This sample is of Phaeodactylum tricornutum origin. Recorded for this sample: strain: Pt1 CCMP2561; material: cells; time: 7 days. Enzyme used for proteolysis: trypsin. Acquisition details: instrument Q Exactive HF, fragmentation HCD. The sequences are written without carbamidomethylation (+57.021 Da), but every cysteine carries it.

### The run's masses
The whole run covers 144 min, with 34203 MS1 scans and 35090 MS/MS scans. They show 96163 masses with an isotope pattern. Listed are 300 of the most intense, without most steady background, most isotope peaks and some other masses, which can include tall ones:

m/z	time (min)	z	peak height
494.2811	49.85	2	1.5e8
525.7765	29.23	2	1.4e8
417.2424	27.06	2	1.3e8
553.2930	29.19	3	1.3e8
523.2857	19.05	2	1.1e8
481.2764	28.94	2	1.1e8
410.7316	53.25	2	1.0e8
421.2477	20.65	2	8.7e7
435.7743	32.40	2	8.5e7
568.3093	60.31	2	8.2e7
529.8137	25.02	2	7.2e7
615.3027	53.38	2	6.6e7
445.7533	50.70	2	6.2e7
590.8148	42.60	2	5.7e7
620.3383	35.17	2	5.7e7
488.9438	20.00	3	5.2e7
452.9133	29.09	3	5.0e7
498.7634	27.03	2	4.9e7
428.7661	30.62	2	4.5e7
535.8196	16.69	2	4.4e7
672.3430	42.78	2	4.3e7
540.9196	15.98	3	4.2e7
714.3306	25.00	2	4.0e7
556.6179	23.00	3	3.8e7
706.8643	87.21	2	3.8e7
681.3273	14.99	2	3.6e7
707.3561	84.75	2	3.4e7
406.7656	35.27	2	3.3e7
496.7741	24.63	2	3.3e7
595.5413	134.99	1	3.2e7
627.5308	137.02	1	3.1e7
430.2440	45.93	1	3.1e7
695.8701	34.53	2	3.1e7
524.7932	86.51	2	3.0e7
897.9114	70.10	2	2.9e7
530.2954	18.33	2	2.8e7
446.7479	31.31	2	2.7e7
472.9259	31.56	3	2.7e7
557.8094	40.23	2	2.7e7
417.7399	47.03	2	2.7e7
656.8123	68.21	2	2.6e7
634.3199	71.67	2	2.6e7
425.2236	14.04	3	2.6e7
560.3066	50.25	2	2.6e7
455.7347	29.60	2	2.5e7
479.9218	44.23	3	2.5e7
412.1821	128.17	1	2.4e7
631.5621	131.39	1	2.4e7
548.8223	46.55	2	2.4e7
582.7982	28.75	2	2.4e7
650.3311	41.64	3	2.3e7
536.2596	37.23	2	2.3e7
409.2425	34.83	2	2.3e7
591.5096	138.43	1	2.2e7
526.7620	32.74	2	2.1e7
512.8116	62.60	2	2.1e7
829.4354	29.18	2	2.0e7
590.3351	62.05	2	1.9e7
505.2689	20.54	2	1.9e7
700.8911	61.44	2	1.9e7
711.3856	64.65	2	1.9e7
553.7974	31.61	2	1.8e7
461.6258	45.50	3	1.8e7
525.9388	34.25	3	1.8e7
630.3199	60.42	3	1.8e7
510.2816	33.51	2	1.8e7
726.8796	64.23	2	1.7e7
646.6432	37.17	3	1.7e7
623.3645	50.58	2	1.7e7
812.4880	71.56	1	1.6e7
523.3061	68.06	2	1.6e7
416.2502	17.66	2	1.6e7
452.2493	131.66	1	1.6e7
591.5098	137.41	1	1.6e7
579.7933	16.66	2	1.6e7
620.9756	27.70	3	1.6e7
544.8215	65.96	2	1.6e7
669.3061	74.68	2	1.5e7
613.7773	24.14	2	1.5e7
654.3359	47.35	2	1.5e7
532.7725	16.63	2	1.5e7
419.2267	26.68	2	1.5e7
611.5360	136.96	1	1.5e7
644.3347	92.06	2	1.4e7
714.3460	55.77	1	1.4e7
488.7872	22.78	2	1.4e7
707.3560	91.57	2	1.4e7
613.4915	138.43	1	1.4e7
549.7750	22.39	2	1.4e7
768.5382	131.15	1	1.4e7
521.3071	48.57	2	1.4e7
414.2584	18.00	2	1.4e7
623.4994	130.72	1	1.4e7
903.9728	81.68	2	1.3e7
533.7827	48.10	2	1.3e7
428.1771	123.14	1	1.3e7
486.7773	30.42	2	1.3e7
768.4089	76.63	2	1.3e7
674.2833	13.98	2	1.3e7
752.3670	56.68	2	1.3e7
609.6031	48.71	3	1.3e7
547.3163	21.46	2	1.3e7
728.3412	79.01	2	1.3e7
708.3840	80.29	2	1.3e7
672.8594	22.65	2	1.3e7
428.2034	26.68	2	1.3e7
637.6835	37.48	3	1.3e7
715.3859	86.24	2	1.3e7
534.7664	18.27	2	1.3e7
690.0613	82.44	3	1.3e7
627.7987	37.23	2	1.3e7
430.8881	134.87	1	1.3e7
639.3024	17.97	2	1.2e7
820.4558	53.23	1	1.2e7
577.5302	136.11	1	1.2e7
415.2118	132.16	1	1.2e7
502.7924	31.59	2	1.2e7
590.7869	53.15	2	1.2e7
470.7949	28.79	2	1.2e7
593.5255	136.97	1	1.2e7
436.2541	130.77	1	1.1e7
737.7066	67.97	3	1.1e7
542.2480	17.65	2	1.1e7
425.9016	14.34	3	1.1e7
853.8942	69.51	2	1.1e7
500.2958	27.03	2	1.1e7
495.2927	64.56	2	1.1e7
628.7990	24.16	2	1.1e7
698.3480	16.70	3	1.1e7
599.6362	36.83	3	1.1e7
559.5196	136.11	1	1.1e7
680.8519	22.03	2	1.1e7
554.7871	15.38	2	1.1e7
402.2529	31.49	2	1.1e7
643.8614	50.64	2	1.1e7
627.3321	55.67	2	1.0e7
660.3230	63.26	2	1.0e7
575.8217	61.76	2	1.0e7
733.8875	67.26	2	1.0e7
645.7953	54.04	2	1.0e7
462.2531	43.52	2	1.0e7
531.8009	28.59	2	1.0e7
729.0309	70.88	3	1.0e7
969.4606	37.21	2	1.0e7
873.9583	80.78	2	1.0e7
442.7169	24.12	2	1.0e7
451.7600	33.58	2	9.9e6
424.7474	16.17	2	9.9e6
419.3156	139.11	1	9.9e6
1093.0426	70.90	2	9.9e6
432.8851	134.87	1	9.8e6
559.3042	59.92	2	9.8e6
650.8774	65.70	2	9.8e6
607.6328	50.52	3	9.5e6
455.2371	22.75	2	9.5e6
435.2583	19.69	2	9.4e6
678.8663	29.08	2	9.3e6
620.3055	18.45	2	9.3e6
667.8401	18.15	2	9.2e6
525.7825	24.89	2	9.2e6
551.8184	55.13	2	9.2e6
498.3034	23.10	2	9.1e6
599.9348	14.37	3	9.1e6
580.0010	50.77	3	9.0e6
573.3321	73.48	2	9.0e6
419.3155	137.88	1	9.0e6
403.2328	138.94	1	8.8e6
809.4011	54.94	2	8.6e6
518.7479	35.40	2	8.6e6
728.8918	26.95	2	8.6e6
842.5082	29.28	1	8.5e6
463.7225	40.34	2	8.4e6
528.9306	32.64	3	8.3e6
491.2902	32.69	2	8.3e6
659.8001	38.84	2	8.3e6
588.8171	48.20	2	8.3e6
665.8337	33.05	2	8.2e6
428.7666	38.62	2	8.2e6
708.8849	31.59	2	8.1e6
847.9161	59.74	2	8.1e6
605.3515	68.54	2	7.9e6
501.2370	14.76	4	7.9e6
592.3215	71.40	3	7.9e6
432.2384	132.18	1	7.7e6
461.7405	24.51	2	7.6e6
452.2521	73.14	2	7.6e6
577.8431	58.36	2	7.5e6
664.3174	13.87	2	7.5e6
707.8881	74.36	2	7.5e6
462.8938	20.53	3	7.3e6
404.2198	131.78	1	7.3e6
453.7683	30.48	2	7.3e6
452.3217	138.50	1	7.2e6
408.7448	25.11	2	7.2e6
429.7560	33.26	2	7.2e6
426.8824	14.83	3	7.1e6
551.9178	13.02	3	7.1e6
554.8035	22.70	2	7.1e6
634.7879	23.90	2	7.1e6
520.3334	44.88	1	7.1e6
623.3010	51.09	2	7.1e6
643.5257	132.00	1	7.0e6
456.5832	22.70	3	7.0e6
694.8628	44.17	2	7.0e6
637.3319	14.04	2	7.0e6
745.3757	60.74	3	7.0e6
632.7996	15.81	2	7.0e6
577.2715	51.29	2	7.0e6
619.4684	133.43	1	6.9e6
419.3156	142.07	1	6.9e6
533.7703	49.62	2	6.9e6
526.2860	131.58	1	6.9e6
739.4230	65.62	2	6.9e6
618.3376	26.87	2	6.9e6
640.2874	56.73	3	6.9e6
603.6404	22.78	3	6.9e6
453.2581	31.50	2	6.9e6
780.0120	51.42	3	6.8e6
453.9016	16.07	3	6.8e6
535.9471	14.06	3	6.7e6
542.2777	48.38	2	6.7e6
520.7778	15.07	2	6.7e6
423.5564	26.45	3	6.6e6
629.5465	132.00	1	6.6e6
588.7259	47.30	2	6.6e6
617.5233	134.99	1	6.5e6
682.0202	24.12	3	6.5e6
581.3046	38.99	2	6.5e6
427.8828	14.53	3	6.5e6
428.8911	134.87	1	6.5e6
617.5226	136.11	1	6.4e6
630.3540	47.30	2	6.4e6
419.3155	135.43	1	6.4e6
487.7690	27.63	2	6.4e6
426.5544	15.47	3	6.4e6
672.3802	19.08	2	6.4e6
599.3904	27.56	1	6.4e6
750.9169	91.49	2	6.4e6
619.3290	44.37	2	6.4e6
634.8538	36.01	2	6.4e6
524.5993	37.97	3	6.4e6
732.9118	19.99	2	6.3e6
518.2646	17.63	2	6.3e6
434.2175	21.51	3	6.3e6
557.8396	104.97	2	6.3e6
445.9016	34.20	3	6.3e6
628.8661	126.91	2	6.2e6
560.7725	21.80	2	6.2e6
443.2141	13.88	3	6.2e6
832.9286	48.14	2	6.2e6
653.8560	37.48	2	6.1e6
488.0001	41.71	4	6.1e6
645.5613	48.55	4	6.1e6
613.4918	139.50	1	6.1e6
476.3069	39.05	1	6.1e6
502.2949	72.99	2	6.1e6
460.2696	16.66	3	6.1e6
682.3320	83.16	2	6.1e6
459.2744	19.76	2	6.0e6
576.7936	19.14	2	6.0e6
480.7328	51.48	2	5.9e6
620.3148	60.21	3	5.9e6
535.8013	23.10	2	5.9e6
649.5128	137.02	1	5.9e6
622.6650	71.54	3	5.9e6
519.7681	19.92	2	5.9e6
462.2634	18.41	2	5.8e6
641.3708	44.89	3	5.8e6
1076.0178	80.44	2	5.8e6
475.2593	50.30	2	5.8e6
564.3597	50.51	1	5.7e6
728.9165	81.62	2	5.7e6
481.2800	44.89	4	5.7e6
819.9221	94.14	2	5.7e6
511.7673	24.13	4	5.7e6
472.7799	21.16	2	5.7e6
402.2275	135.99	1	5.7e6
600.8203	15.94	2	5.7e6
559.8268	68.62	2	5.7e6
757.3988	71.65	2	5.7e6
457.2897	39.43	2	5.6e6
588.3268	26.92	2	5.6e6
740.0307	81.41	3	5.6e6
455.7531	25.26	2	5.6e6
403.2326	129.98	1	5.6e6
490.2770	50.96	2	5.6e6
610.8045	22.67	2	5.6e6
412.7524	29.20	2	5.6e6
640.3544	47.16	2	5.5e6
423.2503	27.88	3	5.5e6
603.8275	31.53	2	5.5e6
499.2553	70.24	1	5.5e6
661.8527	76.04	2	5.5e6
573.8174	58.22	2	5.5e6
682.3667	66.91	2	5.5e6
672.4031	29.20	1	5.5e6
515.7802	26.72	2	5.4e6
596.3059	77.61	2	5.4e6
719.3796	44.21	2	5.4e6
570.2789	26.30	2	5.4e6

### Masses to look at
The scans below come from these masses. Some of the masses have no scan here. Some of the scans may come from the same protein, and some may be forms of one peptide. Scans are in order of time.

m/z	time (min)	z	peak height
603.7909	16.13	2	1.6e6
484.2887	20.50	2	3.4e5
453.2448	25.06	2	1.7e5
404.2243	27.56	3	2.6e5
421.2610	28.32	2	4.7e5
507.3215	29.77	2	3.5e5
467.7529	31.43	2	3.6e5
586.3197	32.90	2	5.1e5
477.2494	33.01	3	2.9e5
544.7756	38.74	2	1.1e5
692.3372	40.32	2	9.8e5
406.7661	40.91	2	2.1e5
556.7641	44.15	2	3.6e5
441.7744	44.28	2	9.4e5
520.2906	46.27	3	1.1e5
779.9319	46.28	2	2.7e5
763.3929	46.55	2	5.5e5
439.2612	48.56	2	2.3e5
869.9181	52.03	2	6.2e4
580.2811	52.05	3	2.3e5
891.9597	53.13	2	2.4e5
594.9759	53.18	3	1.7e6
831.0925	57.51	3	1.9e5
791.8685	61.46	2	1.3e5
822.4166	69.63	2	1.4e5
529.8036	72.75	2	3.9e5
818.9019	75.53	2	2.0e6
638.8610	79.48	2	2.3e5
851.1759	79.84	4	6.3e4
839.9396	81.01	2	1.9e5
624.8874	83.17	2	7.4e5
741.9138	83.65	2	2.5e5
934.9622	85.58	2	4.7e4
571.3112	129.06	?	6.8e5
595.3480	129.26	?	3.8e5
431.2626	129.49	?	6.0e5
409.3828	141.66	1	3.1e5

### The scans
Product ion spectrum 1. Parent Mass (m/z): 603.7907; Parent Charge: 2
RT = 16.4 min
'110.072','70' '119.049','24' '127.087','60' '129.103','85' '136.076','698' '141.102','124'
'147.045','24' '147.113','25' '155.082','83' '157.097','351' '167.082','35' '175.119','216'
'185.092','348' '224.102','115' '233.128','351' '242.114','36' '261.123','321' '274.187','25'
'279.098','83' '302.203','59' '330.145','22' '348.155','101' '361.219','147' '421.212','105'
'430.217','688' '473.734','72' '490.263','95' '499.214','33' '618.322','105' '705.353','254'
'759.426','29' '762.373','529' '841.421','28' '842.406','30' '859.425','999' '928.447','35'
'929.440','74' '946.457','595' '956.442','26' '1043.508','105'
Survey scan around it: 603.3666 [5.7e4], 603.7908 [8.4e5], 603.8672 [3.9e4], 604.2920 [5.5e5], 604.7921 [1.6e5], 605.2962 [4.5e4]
Rank 1: YPSPGSQESVR
Match confidence: very high
Other candidates: none
From: Uncharacterized protein (PTTT1_LOCUS23748, A0A8J9S9J5)
Fragment assignments:
127.087: int. PG-CO
136.076: imm. Y
155.082: int. PG
157.097: int. PS-CO
167.082: int. PS-H2O
175.119: y1+
185.092: int. PS
224.102: int. SPG-H2O
233.128: a2+
242.114: int. SPG
261.123: b2+
274.187: y2+
330.145: b3-H2O+
348.155: b3+
361.219: y3+
421.212: y8-H2O++
430.217: y8++
473.734: y9++
490.263: y4+
499.214: int. PGSQE
618.322: y5+
705.353: y6+
762.373: y7+
841.421: y8-H2O+
842.406: y8-NH3+
859.425: y8+
928.447: y9-H2O+
929.440: y9-NH3+
946.457: y9+
1043.508: y10+

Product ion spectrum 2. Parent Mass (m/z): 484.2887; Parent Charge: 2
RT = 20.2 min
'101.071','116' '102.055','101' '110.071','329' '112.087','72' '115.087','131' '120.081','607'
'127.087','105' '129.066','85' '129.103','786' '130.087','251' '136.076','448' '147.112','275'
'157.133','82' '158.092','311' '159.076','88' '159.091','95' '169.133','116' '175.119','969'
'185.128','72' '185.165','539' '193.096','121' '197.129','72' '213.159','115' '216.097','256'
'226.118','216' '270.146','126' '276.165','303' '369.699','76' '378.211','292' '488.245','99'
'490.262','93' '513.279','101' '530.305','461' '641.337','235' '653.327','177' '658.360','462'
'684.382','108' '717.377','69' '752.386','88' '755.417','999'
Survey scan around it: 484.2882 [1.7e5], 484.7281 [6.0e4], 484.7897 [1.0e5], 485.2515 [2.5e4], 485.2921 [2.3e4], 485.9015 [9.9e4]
Rank 1: VLPQNLQR
Match confidence: very high
Other candidates: none
From: Large ribosomal subunit protein bL25 L25 domain-containing protein (PTTT1_LOCUS27224, A0A8J9TEF3)
Fragment assignments:
101.071: imm. Q
112.087: imm. R-NH3
158.092: y1-NH3+
175.119: y1+
185.165: a2+
213.159: b2+
226.118: int. PQ
369.699: y6-NH3++
378.211: y6++
513.279: y4-NH3+
530.305: y4+
641.337: y5-NH3+
658.360: y5+
755.417: y6+

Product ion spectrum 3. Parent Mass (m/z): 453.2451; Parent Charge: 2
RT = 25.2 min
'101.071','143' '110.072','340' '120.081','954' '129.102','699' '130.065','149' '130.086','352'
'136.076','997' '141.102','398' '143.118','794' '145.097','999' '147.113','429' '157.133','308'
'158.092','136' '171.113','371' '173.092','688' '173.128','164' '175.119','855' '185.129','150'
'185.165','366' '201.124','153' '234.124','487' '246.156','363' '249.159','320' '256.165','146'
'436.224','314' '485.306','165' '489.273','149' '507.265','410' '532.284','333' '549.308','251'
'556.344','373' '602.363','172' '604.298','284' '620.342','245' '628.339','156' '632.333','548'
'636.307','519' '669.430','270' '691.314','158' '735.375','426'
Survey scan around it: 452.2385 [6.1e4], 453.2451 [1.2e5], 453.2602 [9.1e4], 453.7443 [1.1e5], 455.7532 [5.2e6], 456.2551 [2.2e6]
Rank 1: AVVEAFNR
Match confidence: very high
Other candidates: none
From: Valine--tRNA ligase, mitochondrial (PHATRDRAFT_43016, B7FQC5)
Fragment assignments:
120.081: imm. F
143.118: a2+
158.092: y1-NH3+
171.113: b2+
175.119: y1+
436.224: y3+
507.265: y4+
636.307: y5+
735.375: y6+

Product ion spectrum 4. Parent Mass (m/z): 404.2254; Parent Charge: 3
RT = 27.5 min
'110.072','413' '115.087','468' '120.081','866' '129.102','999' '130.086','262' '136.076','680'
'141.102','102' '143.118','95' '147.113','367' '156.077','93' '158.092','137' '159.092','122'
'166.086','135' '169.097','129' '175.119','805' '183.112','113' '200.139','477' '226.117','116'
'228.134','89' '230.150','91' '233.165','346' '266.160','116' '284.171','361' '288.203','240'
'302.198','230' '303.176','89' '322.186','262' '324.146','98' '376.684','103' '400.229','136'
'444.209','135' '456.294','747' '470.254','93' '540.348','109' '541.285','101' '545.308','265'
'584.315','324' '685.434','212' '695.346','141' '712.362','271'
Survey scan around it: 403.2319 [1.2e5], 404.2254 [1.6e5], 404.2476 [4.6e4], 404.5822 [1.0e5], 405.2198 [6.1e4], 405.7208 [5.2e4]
Rank 1: DKEAIIAWHK
Match confidence: moderate
Other candidates: none
From: Uncharacterized protein (PTTT1_LOCUS23748, A0A8J9S9J5), if the peptide is right
Fragment assignments:
110.072: imm. H
129.102: y1-H2O+
130.086: y1-NH3+
147.113: y1+
159.092: imm. W
226.117: b2-H2O+
266.160: y2-H2O+
284.171: y2+
444.209: b4+
470.254: y3+
541.285: y4+

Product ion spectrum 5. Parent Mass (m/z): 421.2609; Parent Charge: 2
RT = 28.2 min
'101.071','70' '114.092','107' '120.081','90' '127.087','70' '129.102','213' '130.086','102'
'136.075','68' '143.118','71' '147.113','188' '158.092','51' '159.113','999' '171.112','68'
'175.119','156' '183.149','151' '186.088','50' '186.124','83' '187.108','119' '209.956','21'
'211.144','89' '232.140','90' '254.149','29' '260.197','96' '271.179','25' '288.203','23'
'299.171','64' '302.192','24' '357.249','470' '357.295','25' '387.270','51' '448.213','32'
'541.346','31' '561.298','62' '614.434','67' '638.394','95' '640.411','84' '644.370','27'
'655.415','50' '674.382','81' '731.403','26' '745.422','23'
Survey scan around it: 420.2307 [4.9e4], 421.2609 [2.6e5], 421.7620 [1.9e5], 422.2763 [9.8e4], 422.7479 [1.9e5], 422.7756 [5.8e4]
Rank 1: SVQGIPLK
Match confidence: high
Other candidates: none
From: Plastid Omp85-like protein (D6N169)
Fragment assignments:
101.071: imm. Q
129.102: y1-H2O+
130.086: y1-NH3+
143.118: int. GI-CO
147.113: y1+
158.092: int. QG-CO
159.113: a2+
171.112: int. GI
183.149: int. IP-CO
186.088: int. QG
187.108: b2+
211.144: int. IP
260.197: y2+
299.171: int. QGI
357.249: y3+
638.394: y6-NH3+
655.415: y6+

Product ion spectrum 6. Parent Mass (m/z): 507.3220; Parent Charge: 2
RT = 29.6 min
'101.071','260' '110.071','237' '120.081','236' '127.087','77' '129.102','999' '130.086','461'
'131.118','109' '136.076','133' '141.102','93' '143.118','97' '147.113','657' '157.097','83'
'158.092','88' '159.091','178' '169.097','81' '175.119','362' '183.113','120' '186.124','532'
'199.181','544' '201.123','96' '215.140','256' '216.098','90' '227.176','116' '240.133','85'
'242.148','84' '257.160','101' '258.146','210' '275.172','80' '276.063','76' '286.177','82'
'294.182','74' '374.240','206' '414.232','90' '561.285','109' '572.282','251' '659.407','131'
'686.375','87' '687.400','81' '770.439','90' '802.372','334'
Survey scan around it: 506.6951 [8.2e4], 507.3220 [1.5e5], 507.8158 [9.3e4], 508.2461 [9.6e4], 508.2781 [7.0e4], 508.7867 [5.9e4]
Rank 1: ILQTALVQK
Match confidence: very high
Other candidates: none
From: fumarate hydratase (Fum, B7G0H8)
Fragment assignments:
101.071: imm. Q
129.102: y1-H2O+
130.086: y1-NH3+
147.113: y1+
199.181: a2+
227.176: b2+
257.160: y2-H2O+
258.146: y2-NH3+
275.172: y2+
286.177: int. TAL
374.240: y3+
414.232: int. LQTA
659.407: y6+
770.439: y7-NH3+

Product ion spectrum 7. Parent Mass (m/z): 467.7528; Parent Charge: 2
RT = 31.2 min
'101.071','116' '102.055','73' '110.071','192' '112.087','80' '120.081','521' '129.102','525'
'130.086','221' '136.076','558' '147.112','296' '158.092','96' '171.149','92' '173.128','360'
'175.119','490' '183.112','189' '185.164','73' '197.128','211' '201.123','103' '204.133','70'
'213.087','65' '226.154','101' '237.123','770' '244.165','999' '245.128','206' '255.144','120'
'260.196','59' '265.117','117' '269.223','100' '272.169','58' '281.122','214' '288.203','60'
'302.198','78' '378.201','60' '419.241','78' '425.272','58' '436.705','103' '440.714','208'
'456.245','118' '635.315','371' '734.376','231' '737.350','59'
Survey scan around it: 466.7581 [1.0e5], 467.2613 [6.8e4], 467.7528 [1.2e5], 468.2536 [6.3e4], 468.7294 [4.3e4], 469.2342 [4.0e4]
Rank 1: VTVSEFPR
Match confidence: very high
Other candidates: none
From: PLD phosphodiesterase domain-containing protein (PHATRDRAFT_46400, B7G133)
Fragment assignments:
102.055: imm. E
112.087: imm. R-NH3
120.081: imm. F
158.092: y1-NH3+
173.128: a2+
175.119: y1+
183.112: b2-H2O+
201.123: b2+
255.144: y2-NH3+
272.169: y2+
419.241: y3+
635.315: y5+
734.376: y6+

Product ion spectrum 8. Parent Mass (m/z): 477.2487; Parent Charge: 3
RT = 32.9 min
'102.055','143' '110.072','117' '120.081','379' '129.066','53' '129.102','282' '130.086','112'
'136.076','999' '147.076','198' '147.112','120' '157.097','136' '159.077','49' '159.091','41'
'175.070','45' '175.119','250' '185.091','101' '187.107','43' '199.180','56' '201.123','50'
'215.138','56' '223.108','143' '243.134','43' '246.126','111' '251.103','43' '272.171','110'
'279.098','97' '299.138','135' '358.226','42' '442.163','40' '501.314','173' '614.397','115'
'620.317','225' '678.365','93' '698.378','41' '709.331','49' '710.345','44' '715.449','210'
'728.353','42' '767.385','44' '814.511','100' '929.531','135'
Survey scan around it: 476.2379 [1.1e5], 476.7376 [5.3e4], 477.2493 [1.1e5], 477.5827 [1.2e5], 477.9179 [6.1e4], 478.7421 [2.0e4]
Rank 1: SSYYDVTITKPR
Match confidence: very high
Other candidates: none
From: Uncharacterized protein (PTTT1_LOCUS9146, A0A8J9T0D8)
Fragment assignments:
136.076: imm. Y
147.076: a2+
175.070: b2+
175.119: y1+
201.123: int. VT
215.138: int. TI
223.108: int. SY-CO
251.103: int. SY
272.171: y2+
279.098: int. YD
358.226: y6++
442.163: int. YYD
501.314: y4+
614.397: y5+
715.449: y6+
814.511: y7+
929.531: y8+

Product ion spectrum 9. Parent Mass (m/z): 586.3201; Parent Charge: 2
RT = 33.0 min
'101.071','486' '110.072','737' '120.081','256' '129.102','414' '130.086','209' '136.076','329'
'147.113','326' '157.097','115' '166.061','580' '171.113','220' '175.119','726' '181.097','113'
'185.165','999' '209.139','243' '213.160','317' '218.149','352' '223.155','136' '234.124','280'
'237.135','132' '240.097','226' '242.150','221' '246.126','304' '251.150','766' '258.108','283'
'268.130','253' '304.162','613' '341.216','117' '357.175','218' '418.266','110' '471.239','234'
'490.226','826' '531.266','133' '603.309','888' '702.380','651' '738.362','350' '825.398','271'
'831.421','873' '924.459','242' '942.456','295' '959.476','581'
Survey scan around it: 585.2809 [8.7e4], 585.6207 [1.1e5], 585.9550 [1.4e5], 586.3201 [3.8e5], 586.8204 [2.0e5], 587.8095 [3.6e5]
Rank 1: VLQEVIGEER
Match confidence: very high
Other candidates: none
From: Uncharacterized protein (PTTT1_LOCUS23748, A0A8J9S9J5)
Fragment assignments:
101.071: imm. Q
171.113: int. IG
175.119: y1+
185.165: a2+
213.160: b2+
240.097: int. QE-H2O
242.150: int. LQ
258.108: int. QE
304.162: y2+
341.216: b3+
357.175: int. QEV
471.239: y8-H2O++
490.226: y4+
603.309: y5+
702.380: y6+
831.421: y7+
942.456: y8-NH3+
959.476: y8+

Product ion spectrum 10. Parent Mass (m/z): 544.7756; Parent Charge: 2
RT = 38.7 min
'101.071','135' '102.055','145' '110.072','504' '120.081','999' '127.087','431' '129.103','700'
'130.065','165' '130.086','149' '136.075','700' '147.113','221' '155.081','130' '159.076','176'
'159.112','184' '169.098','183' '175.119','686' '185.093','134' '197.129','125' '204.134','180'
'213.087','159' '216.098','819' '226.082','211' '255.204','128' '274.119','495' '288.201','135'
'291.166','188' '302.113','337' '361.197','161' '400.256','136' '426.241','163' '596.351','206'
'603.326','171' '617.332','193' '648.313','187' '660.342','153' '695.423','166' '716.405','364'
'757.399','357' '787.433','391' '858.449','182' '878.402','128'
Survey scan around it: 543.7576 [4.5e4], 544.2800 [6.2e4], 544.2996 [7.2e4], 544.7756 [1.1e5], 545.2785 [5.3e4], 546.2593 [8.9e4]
Rank 1: ETTGPEIWR
Match confidence: moderate
Other candidates: none
From: Cysteine synthase (PTTT1_LOCUS454, A0A8J9SCQ1), if the peptide is right
Fragment assignments:
102.055: a1+
175.119: y1+
213.087: b2-H2O+
361.197: y2+
603.326: y4+
757.399: y6+
858.449: y7+

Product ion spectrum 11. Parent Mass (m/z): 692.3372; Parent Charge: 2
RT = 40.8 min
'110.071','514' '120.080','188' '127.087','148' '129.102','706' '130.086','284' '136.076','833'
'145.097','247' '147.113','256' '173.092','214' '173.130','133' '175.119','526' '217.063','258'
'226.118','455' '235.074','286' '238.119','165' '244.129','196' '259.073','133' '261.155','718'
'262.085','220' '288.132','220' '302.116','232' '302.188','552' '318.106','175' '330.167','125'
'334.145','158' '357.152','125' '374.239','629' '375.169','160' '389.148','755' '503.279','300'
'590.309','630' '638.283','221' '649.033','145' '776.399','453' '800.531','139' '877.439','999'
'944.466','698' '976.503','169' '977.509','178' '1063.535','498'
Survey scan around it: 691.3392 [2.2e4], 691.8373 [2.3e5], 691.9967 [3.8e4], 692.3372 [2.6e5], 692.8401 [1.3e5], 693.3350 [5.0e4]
Rank 1: ATM[Oxidation]SVTWSELNK picked at isotope +1
Match confidence: very high
Other candidates: none
From: Uncharacterized protein (PTTT1_LOCUS23748, A0A8J9S9J5)
Fragment assignments:
129.102: y1-H2O+
130.086: y1-NH3+
145.097: a2+
147.113: y1+
173.092: b2+
217.063: int. M[Oxidation]S-H2O
235.074: int. M[Oxidation]S
244.129: y2-NH3+
261.155: y2+
288.132: int. TW
302.116: b3-H2O+
330.167: int. SEL
334.145: int. M[Oxidation]SV
357.152: int. TWS-H2O
374.239: y3+
375.169: int. TWS
389.148: b4-H2O+
503.279: y4+
590.309: y5+
776.399: y6+
877.439: y7+
976.503: y8+
977.509: y8+ iso1
1063.535: y9+

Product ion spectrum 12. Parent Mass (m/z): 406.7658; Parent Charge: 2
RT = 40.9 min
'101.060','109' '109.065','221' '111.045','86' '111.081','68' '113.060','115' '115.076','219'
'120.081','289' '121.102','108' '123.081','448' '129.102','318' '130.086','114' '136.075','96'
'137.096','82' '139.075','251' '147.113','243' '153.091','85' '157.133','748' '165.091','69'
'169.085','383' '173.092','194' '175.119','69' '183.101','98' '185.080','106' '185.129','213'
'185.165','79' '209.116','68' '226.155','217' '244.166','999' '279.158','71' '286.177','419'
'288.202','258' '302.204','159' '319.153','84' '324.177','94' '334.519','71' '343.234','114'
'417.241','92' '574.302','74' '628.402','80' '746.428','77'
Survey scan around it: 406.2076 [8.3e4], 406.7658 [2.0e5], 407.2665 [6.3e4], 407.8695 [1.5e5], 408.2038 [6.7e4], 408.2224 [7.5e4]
Rank 1: ALTALVPK
Match confidence: very high
Other candidates: none
From: PLD phosphodiesterase domain-containing protein (PHATRDRAFT_46400, B7G133)
Fragment assignments:
129.102: y1-H2O+
130.086: y1-NH3+
147.113: y1+
157.133: a2+
185.129: b2+
226.155: y2-H2O+
244.166: y2+
286.177: b3+
343.234: y3+
628.402: y6+

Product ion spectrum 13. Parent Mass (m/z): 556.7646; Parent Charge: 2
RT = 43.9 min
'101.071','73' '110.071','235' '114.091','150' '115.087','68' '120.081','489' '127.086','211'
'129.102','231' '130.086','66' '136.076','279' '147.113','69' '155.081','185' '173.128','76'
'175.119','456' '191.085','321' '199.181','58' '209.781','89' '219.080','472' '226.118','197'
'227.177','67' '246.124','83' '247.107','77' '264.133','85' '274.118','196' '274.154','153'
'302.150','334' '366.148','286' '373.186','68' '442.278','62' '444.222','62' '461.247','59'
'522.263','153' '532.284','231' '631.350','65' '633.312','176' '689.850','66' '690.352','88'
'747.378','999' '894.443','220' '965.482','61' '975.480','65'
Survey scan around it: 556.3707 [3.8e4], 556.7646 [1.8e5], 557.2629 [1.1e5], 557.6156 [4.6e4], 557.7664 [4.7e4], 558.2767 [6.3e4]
Rank 1: M[Oxidation]AFPQFAER
Match confidence: very high
Other candidates: none
From: Ubiquitin carboxyl-terminal hydrolase (PHATRDRAFT_29340, B7G630)
Fragment assignments:
101.071: imm. Q
120.081: imm. F
155.081: b2-CH4SO+
175.119: y1+
191.085: a2+
219.080: b2+
226.118: int. PQ
302.150: b3-CH4SO+
366.148: b3+
373.186: int. FPQ
444.222: int. AFPQ
522.263: y4+
747.378: y6+
894.443: y7+
965.482: y8+

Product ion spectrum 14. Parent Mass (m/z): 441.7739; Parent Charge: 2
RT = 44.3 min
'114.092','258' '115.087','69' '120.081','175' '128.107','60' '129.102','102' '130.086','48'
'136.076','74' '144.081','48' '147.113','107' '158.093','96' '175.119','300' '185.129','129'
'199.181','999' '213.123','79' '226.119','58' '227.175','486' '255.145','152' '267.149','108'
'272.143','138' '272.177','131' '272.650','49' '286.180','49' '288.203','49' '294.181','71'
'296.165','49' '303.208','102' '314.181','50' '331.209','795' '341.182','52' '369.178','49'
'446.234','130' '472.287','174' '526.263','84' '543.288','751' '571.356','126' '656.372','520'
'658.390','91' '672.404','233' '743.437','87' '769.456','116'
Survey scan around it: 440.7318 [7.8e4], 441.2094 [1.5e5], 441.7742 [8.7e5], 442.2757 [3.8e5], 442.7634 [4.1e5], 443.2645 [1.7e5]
Rank 1: IILPDGVR
Match confidence: very high
Other candidates: none
From: Large ribosomal subunit protein bL25 L25 domain-containing protein (PTTT1_LOCUS27224, A0A8J9TEF3)
Fragment assignments:
158.093: y1-NH3+
175.119: y1+
199.181: a2+
227.175: b2+
314.181: y3-NH3+
331.209: y3+
369.178: int. PDGV
446.234: y4+
526.263: y5-NH3+
543.288: y5+
656.372: y6+
769.456: y7+

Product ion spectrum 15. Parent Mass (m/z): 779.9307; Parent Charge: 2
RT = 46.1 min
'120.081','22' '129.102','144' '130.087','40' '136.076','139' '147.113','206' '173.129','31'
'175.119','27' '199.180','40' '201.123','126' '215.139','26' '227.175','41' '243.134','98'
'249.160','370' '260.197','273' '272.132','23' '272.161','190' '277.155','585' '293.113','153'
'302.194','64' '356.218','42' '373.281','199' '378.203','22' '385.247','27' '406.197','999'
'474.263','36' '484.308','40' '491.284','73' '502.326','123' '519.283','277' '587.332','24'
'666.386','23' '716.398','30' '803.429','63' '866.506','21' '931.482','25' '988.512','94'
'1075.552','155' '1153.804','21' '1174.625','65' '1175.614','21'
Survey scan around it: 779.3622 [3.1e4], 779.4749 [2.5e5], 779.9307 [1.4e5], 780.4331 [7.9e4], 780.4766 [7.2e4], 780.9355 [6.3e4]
Rank 1: TVALVSGGASGLGAATAR
Match confidence: very high
Other candidates: none
From: 3-hydroxyacyl-CoA dehydrogenase (PTTT1_LOCUS52771, A0A8J9SH91)
Fragment assignments:
173.129: a2+
175.119: y1+
201.123: b2+
272.161: b3+
385.247: b4+
484.308: b5+
716.398: y8+
803.429: y9+
931.482: y11+
988.512: y12+
1075.552: y13+
1174.625: y14+

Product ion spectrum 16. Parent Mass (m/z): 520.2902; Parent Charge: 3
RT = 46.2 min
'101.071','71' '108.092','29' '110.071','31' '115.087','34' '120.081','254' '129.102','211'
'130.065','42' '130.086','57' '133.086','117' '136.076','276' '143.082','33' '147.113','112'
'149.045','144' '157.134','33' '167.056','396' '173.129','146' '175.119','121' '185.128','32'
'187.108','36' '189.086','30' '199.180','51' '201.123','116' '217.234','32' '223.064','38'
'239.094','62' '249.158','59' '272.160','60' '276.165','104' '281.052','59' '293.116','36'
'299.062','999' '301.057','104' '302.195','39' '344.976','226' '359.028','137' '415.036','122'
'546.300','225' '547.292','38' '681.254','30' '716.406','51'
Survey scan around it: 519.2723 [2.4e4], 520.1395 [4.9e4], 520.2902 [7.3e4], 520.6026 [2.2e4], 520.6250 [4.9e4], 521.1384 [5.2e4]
The same neutral mass as scan 15, in a different charge state and at about the same time. Shared peaks include that scan's b2+, b3+, y1+ and y8+.
Rank 1: TVALVSGGASGLGAATAR
Match confidence: high
Other candidates: none
From: 3-hydroxyacyl-CoA dehydrogenase (PTTT1_LOCUS52771, A0A8J9SH91)
Fragment assignments:
173.129: a2+
175.119: y1+
201.123: b2+
272.160: b3+
546.300: y6+
716.406: y8+

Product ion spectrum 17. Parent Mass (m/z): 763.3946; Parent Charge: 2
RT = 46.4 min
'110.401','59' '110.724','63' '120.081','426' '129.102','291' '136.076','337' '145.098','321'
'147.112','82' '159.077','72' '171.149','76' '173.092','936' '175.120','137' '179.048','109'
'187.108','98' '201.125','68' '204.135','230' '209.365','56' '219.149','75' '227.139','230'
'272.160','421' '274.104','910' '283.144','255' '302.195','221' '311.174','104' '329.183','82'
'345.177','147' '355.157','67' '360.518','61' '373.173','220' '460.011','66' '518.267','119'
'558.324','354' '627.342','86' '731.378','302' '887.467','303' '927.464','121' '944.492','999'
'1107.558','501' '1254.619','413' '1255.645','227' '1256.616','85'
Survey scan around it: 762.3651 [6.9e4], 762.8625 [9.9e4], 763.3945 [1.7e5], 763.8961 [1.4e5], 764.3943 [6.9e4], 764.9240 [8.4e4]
Rank 1: TAVFYGGVNVTQNR
Match confidence: very high
Other candidates: none
From: RNA helicase (helicase_5, B7GEM2)
Fragment assignments:
120.081: imm. F
136.076: imm. Y
145.098: a2+
173.092: b2+
175.120: y1+
201.125: int. VT
272.160: b3+
329.183: int. VTQ
518.267: y4+
731.378: y6+
887.467: y8+
927.464: y9-NH3+
944.492: y9+
1107.558: y10+
1254.619: y11+

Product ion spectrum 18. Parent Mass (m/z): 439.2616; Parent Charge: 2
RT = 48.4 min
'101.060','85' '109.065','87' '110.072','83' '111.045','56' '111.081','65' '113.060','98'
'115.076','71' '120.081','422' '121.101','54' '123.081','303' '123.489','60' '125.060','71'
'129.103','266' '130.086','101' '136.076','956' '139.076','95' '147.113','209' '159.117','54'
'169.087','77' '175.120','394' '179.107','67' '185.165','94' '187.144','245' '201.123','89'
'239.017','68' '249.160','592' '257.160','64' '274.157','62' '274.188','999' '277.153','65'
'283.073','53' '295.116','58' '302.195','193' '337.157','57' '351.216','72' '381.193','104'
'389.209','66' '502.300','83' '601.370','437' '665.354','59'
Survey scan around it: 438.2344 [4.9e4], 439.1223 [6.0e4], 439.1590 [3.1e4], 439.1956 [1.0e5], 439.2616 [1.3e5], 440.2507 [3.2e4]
Rank 1: YIVIDVR
Match confidence: very high
Other candidates: none
From: Rhodanese domain-containing protein (PTTT1_LOCUS46201, A0A8J9X808)
Fragment assignments:
136.076: imm. Y
175.120: y1+
249.160: a2+
257.160: y2-NH3+
274.188: y2+
277.153: b2+
389.209: y3+
502.300: y4+
601.370: y5+

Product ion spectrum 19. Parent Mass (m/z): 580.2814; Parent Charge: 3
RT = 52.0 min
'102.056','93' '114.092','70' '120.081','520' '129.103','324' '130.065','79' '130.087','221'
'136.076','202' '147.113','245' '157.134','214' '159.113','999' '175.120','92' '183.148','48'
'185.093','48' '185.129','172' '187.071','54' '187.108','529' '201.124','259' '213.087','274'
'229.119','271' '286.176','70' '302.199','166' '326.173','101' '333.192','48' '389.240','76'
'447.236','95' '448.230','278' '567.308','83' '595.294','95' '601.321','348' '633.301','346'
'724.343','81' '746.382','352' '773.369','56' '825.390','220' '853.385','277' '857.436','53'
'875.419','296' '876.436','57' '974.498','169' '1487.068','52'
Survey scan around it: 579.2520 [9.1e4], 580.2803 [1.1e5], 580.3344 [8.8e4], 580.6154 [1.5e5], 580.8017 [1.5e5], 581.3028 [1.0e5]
Rank 1: RYQFEELGDPDIEK
Match confidence: very high
Other candidates: none
From: Uncharacterized protein (PTTT1_LOCUS23748, A0A8J9S9J5)
Fragment assignments:
102.056: imm. E
120.081: imm. F
129.103: y1-H2O+
130.087: y1-NH3+
136.076: imm. Y
147.113: y1+
326.173: int. PDI
389.240: y3+
448.230: b3+
567.308: a4+
595.294: b4+
601.321: y5+
724.343: b5+
773.369: y7+
825.390: a6+
853.385: b6+
Likely also present: SVVELGENWK [z=2] - b2+ 187.108, b3+ 286.176, y2+ 333.192, y3+ 447.236, y5+ 633.301, y6+ 746.382, y8+ 974.498

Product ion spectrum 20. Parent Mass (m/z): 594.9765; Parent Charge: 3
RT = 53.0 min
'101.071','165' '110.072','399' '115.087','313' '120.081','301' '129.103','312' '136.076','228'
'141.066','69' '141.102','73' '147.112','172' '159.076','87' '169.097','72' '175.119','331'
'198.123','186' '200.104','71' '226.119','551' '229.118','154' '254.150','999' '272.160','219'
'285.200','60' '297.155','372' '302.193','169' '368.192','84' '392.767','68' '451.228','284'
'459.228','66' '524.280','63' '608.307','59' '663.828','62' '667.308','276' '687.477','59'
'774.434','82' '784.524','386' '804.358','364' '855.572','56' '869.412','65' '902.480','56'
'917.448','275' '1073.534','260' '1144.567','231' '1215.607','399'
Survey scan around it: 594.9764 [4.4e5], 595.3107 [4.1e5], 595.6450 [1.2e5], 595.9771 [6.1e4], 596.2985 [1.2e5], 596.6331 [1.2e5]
Rank 1: GTLAPQAAGVIHTDFER
Match confidence: very high
Other candidates: none
From: Obg-like ATPase homolog (PHATRDRAFT_23371, B7GBB5)
Fragment assignments:
101.071: imm. Q
110.072: imm. H
120.081: imm. F
141.066: b2-H2O+
141.102: int. AP-CO
159.076: b2+
169.097: int. AP
175.119: y1+
200.104: int. QA
226.119: y3++
254.150: b3-H2O+
272.160: b3+
297.155: int. APQ
368.192: int. APQA
451.228: y3+
459.228: y7++
524.280: int. PQAAGV
608.307: y11++
663.828: y12-NH3++
667.308: y5+
804.358: y6+
917.448: y7+
1073.534: y9+
1144.567: y10+
1215.607: y11+

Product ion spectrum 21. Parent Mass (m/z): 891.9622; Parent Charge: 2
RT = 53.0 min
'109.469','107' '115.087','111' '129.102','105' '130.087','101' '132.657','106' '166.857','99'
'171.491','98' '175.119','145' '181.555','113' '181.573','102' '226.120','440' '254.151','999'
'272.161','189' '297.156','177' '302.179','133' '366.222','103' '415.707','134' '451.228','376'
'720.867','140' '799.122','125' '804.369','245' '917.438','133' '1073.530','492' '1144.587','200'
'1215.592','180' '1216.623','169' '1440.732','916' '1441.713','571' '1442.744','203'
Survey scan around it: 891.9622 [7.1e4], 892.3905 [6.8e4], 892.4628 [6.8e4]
Same neutral mass as scan 20, in a different charge state and at about the same time. The peaks in common include that scan's b3+, y1+, y3+, y6+, y7+, y9+, y10+ and y11+.
Rank 1: GTLAPQAAGVIHTDFER
Match confidence: very high
Other candidates: none
From: Obg-like ATPase homolog (PHATRDRAFT_23371, B7GBB5)
Fragment assignments:
175.119: y1+
226.120: int. PQ
254.151: b3-H2O+
272.161: b3+
297.156: int. APQ
451.228: y3+
720.867: y13++
804.369: y6+
917.438: y7+
1073.530: y9+
1144.587: y10+
1215.592: y11+
1440.732: y13+

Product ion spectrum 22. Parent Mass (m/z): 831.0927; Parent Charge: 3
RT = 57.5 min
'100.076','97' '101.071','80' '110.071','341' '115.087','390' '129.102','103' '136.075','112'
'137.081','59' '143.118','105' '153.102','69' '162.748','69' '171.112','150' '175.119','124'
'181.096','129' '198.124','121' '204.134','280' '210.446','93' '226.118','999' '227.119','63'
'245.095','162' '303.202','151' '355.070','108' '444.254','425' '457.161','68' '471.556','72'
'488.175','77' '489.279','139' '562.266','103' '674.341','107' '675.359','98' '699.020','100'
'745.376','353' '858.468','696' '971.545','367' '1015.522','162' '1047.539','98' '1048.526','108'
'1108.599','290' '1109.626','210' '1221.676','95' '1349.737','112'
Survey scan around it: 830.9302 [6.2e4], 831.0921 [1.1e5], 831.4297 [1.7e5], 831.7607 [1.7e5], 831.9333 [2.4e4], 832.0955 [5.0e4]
Rank 1: ATPQPM[Oxidation]QDGTVQLHILATEAPTR
Match confidence: high
Other candidates: none
From: Plastid Omp85-like protein (D6N169)
Fragment assignments:
101.071: imm. Q
110.071: imm. H
175.119: y1+
198.124: int. PQ-CO
226.118: int. PQ
245.095: int. PM[Oxidation]
444.254: y4+
488.175: int. PM[Oxidation]QD
674.341: y6+
745.376: y7+
858.468: y8+
971.545: y9+
1015.522: b19-H2O++
1047.539: y19++
1108.599: y10+
1221.676: y11+
1349.737: y12+

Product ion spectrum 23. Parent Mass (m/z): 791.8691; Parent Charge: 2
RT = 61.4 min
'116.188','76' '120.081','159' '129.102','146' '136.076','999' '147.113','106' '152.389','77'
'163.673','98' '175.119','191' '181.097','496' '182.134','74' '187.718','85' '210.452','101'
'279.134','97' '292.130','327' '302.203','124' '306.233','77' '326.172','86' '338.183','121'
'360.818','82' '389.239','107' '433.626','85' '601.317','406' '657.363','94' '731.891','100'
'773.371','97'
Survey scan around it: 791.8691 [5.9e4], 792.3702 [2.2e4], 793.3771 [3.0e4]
Against scan 19, the neutral mass is about 156.10 Da lighter. The peaks in common include scan 19's y1+, y3+, y5+ and y7+. Moved by the same mass: scan 19's b3+ to 292.130 (b2+ here).
Rank 1: YQFEELGDPDIEK
Match confidence: high
Other candidates: none
From: Uncharacterized protein (PTTT1_LOCUS23748, A0A8J9S9J5)
Fragment assignments:
120.081: imm. F
129.102: y1-H2O+
136.076: imm. Y
147.113: y1+
292.130: b2+
326.172: int. PDI
389.239: y3+
601.317: y5+
773.371: y7+

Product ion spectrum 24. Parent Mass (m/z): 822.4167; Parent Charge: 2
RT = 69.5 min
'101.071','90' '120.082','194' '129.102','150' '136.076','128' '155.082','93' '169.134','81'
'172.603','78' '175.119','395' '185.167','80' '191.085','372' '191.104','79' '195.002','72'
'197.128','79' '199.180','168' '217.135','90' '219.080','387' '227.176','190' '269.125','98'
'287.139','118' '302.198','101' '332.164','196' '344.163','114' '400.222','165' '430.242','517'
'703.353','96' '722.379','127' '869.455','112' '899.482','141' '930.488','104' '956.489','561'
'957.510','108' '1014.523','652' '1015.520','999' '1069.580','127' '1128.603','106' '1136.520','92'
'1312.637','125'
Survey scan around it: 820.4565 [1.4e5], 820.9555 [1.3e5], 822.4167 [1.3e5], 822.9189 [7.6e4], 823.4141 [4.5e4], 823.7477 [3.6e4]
Rank 1: M[Oxidation]ALQDLGPVCIPGTR
Match confidence: very high
Other candidates: none
From: PLD phosphodiesterase domain-containing protein (PHATRDRAFT_46400, B7G133)
Fragment assignments:
101.071: imm. Q
155.082: b2-CH4SO+
175.119: y1+
191.085: a2+
219.080: b2+
332.164: b3+
430.242: y4+
703.353: y6+
899.482: y8+
956.489: y9+
1069.580: y10+

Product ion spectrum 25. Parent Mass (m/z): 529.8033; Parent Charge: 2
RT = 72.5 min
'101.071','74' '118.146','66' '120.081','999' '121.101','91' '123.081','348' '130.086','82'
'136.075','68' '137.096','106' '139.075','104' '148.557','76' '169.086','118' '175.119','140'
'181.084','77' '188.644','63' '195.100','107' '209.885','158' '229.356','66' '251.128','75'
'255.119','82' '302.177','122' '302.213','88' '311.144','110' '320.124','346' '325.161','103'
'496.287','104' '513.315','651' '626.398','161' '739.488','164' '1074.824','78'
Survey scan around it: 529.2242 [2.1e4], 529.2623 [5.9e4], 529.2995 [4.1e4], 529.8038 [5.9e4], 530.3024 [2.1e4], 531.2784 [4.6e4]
Rank 1: DGFIIPIQR
Match confidence: very high
Other candidates: none
From: Large ribosomal subunit protein bL25 L25 domain-containing protein (PTTT1_LOCUS27224, A0A8J9TEF3)
Fragment assignments:
101.071: imm. Q
120.081: imm. F
175.119: y1+
320.124: b3+
496.287: y4-NH3+
513.315: y4+
626.398: y5+
739.488: y6+

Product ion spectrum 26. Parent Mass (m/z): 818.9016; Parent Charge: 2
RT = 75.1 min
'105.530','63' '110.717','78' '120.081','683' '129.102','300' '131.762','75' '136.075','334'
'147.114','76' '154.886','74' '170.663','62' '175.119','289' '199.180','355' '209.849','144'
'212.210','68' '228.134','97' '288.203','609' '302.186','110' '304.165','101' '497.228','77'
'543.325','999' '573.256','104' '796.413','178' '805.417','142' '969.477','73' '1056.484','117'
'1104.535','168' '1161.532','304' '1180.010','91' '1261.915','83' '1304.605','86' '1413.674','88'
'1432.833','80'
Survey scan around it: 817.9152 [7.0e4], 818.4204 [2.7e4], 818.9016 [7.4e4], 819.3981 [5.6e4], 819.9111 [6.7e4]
Rank 1: GVFATGPSDFDPTGLR
Match confidence: high
Other candidates: none
From: Uncharacterized protein (PTTT1_LOCUS23748, A0A8J9S9J5)
Fragment assignments:
120.081: imm. F
129.102: a2+
175.119: y1+
288.203: y2+
304.165: b3+
543.325: y5+
805.417: y7+
1104.535: y10+

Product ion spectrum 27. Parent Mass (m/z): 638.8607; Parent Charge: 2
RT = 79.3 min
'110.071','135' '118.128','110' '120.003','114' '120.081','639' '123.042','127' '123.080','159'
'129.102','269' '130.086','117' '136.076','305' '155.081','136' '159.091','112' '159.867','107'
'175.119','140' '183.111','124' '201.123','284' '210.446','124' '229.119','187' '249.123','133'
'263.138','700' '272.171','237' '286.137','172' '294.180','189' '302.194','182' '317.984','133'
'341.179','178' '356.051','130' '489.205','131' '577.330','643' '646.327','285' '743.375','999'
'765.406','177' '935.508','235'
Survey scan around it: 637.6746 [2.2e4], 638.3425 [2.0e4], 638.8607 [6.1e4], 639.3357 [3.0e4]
Rank 1: IDIGLSTPSVFK
Match confidence: high
Other candidates: none
From: 4-(cytidine 5'-diphospho)-2-C-methyl-D-erythritol kinase (CMK, B7FUR0)
Fragment assignments:
120.081: imm. F
129.102: y1-H2O+
130.086: y1-NH3+
201.123: a2+
229.119: b2+
286.137: int. DIG
294.180: y2+
577.330: y5+
765.406: y7+
935.508: y9+

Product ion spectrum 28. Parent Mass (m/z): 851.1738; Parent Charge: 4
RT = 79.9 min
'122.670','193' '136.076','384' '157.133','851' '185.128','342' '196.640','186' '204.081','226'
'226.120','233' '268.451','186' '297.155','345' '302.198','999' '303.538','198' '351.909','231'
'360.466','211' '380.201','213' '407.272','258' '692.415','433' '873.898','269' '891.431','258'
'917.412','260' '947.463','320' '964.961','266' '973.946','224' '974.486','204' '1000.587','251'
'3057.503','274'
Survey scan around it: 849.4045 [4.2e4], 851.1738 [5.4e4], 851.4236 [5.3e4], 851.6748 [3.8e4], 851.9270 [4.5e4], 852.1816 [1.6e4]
Rank 1: AIVDAGFEHPSEVQHESIPQAVLGGDIVCQAK
Match confidence: low
Other candidates: none
From: RNA helicase (helicase_5, B7GEM2), if the peptide is right
Fragment assignments:
157.133: a2+
185.128: b2+
297.155: int. PQA
873.898: b16++
917.412: b17++
947.463: y9+
964.961: b18-H2O++
973.946: b18++

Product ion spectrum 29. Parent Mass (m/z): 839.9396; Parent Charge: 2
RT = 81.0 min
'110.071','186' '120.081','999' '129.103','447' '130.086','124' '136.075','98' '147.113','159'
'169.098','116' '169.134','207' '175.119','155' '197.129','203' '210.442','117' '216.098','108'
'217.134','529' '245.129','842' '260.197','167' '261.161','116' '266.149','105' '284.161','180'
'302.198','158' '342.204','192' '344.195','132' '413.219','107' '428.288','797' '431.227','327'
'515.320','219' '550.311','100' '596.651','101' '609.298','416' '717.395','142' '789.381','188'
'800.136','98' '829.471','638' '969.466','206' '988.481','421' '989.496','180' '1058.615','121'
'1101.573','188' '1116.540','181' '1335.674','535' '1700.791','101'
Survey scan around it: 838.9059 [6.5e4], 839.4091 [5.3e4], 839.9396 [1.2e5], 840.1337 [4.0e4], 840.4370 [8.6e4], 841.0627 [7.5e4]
Rank 1: FPVSFINTEESPALK
Match confidence: very high
Other candidates: none
From: Large ribosomal subunit protein bL25 L25 domain-containing protein (PTTT1_LOCUS27224, A0A8J9TEF3)
Fragment assignments:
120.081: imm. F
129.103: y1-H2O+
130.086: y1-NH3+
147.113: y1+
169.098: int. PA
169.134: int. PV-CO
197.129: int. PV
216.098: int. NT
217.134: a2+
245.129: b2+
260.197: y2+
261.161: int. FI
266.149: int. PVS-H2O
284.161: int. PVS
344.195: b3+
413.219: b4-H2O+
428.288: y4+
431.227: b4+
515.320: y5+
988.481: y9+
1101.573: y10+
1335.674: y12+

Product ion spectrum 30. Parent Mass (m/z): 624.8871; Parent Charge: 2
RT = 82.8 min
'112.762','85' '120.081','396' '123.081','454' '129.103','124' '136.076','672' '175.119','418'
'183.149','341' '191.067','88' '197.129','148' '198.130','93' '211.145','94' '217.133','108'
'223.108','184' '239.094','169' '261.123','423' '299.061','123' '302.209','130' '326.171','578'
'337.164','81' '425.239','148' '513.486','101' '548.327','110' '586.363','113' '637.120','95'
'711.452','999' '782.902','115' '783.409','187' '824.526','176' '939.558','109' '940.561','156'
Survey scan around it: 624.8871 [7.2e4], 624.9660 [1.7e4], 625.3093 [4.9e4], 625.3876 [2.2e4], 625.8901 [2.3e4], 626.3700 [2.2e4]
Rank 1: VPIDIPVVQIR
Match confidence: very high
Other candidates: none
From: Plastid Omp85-like protein (D6N169)
Fragment assignments:
175.119: y1+
197.129: b2+
326.171: int. PID
425.239: b4+
711.452: y6+
824.526: y7+
939.558: y8+

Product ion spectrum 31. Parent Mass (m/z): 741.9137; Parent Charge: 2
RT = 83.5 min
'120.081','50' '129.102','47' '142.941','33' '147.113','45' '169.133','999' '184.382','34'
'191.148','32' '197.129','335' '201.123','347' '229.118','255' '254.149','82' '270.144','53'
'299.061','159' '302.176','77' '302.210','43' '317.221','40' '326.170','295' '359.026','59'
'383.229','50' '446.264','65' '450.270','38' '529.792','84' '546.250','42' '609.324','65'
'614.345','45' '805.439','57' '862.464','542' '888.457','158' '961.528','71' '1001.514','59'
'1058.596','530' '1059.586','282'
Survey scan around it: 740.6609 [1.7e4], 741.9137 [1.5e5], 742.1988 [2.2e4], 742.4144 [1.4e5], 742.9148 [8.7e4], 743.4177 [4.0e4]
Rank 1: DLPVPVGPVYEGLK
Match confidence: very high
Other candidates: none
From: Uncharacterized protein (PTTT1_LOCUS23748, A0A8J9S9J5)
Fragment assignments:
129.102: y1-H2O+
147.113: y1+
169.133: int. PV-CO
197.129: int. PV
201.123: a2+
229.118: b2+
254.149: int. PVG
317.221: y3+
326.170: b3+
446.264: y4+
450.270: int. PVPVG
529.792: y10++
609.324: y5+
805.439: y7+
862.464: y8+
961.528: y9+
1058.596: y10+

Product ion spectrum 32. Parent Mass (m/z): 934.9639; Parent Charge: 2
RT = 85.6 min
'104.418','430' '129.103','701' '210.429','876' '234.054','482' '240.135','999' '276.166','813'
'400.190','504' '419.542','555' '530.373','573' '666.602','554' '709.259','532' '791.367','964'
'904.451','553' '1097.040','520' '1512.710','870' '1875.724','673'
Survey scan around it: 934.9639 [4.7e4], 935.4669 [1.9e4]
Rank 1: VTGVPYYNAIVWDDTR
Match confidence: high
Other candidates: none
From: glycerol kinase (PTTT1_LOCUS44044, A0A8J9SF70)
Fragment assignments:
240.135: b3-H2O+
276.166: y2+
791.367: y6+
904.451: y7+
1512.710: y12+

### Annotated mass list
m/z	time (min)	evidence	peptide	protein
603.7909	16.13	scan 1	YPSPGSQESVR	Uncharacterized protein (A0A8J9S9J5)
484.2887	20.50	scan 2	VLPQNLQR	Large ribosomal subunit protein bL25 L25 domain-containing protein (A0A8J9TEF3)
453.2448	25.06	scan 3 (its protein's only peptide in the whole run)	AVVEAFNR	Valine--tRNA ligase, mitochondrial (B7FQC5) (rests on one peptide)
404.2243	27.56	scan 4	DKEAIIAWHK (uncertain)	Uncharacterized protein (A0A8J9S9J5), if the peptide is right
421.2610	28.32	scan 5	SVQGIPLK	Plastid Omp85-like protein (D6N169)
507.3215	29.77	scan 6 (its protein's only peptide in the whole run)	ILQTALVQK	Fum (rests on one peptide)
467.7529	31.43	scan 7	VTVSEFPR	PLD phosphodiesterase domain-containing protein (B7G133)
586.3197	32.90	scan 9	VLQEVIGEER	Uncharacterized protein (A0A8J9S9J5)
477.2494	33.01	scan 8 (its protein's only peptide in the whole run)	SSYYDVTITKPR	Uncharacterized protein (A0A8J9T0D8) (rests on one peptide)
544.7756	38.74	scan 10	ETTGPEIWR (uncertain)	Cysteine synthase (A0A8J9SCQ1), if the peptide is right
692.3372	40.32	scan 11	ATM[Oxidation]SVTWSELNK picked at isotope +1	Uncharacterized protein (A0A8J9S9J5)
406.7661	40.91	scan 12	ALTALVPK	PLD phosphodiesterase domain-containing protein (B7G133)
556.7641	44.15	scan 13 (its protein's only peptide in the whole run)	M[Oxidation]AFPQFAER	Ubiquitin carboxyl-terminal hydrolase (B7G630) (rests on one peptide)
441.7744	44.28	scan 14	IILPDGVR	Large ribosomal subunit protein bL25 L25 domain-containing protein (A0A8J9TEF3)
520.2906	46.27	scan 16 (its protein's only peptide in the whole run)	TVALVSGGASGLGAATAR	3-hydroxyacyl-CoA dehydrogenase (A0A8J9SH91) (rests on one peptide)
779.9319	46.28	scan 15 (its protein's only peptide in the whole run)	TVALVSGGASGLGAATAR	3-hydroxyacyl-CoA dehydrogenase (A0A8J9SH91) (rests on one peptide)
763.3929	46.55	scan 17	TAVFYGGVNVTQNR	RNA helicase (B7GEM2)
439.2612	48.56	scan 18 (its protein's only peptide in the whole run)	YIVIDVR	Rhodanese domain-containing protein (A0A8J9X808) (rests on one peptide)
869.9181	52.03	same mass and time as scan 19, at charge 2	RYQFEELGDPDIEK	Uncharacterized protein (A0A8J9S9J5)
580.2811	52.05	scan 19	RYQFEELGDPDIEK	Uncharacterized protein (A0A8J9S9J5)
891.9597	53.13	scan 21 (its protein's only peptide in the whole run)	GTLAPQAAGVIHTDFER	Obg-like ATPase homolog (B7GBB5) (rests on one peptide)
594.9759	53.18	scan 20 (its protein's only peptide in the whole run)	GTLAPQAAGVIHTDFER	Obg-like ATPase homolog (B7GBB5) (rests on one peptide)
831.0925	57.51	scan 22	ATPQPM[Oxidation]QDGTVQLHILATEAPTR	Plastid Omp85-like protein (D6N169)
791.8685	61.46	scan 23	YQFEELGDPDIEK	Uncharacterized protein (A0A8J9S9J5)
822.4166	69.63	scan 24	M[Oxidation]ALQDLGPVCIPGTR	PLD phosphodiesterase domain-containing protein (B7G133)
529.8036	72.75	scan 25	DGFIIPIQR	Large ribosomal subunit protein bL25 L25 domain-containing protein (A0A8J9TEF3)
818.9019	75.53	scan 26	GVFATGPSDFDPTGLR	Uncharacterized protein (A0A8J9S9J5)
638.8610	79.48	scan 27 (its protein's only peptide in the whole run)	IDIGLSTPSVFK	CMK (rests on one peptide)
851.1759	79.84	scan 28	AIVDAGFEHPSEVQHESIPQAVLGGDIVCQAK (uncertain)	RNA helicase (B7GEM2), if the peptide is right
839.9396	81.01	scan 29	FPVSFINTEESPALK	Large ribosomal subunit protein bL25 L25 domain-containing protein (A0A8J9TEF3)
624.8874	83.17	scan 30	VPIDIPVVQIR	Plastid Omp85-like protein (D6N169)
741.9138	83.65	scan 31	DLPVPVGPVYEGLK	Uncharacterized protein (A0A8J9S9J5)
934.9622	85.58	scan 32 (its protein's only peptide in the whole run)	VTGVPYYNAIVWDDTR	glycerol kinase (A0A8J9SF70) (rests on one peptide)
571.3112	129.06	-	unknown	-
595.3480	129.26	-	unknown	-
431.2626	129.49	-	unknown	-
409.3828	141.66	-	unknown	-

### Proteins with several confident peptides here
- Scans 1, 9, 11, 19, 23, 26 and 31: 7 peptides of Uncharacterized protein (PTTT1_LOCUS23748, A0A8J9S9J5). These scans cover residues 68-77, 120-130, 153-166, 198-225 and 255-268 of its 278 residues. Scan 4 may belong here too.
- Scans 2, 14, 25 and 29: 4 peptides of Large ribosomal subunit protein bL25 L25 domain-containing protein (PTTT1_LOCUS27224, A0A8J9TEF3). These scans cover residues 144-151, 174-188, 190-198 and 232-239 of its 278 residues.
- Scans 5, 22 and 30: 3 peptides of Plastid Omp85-like protein (D6N169). These scans cover residues 330-352, 614-624 and 659-666 of its 690 residues.
- Scans 7, 12 and 24: 3 peptides of PLD phosphodiesterase domain-containing protein (PHATRDRAFT_46400, B7G133). These scans cover residues 158-165, 266-273 and 333-347 of its 567 residues.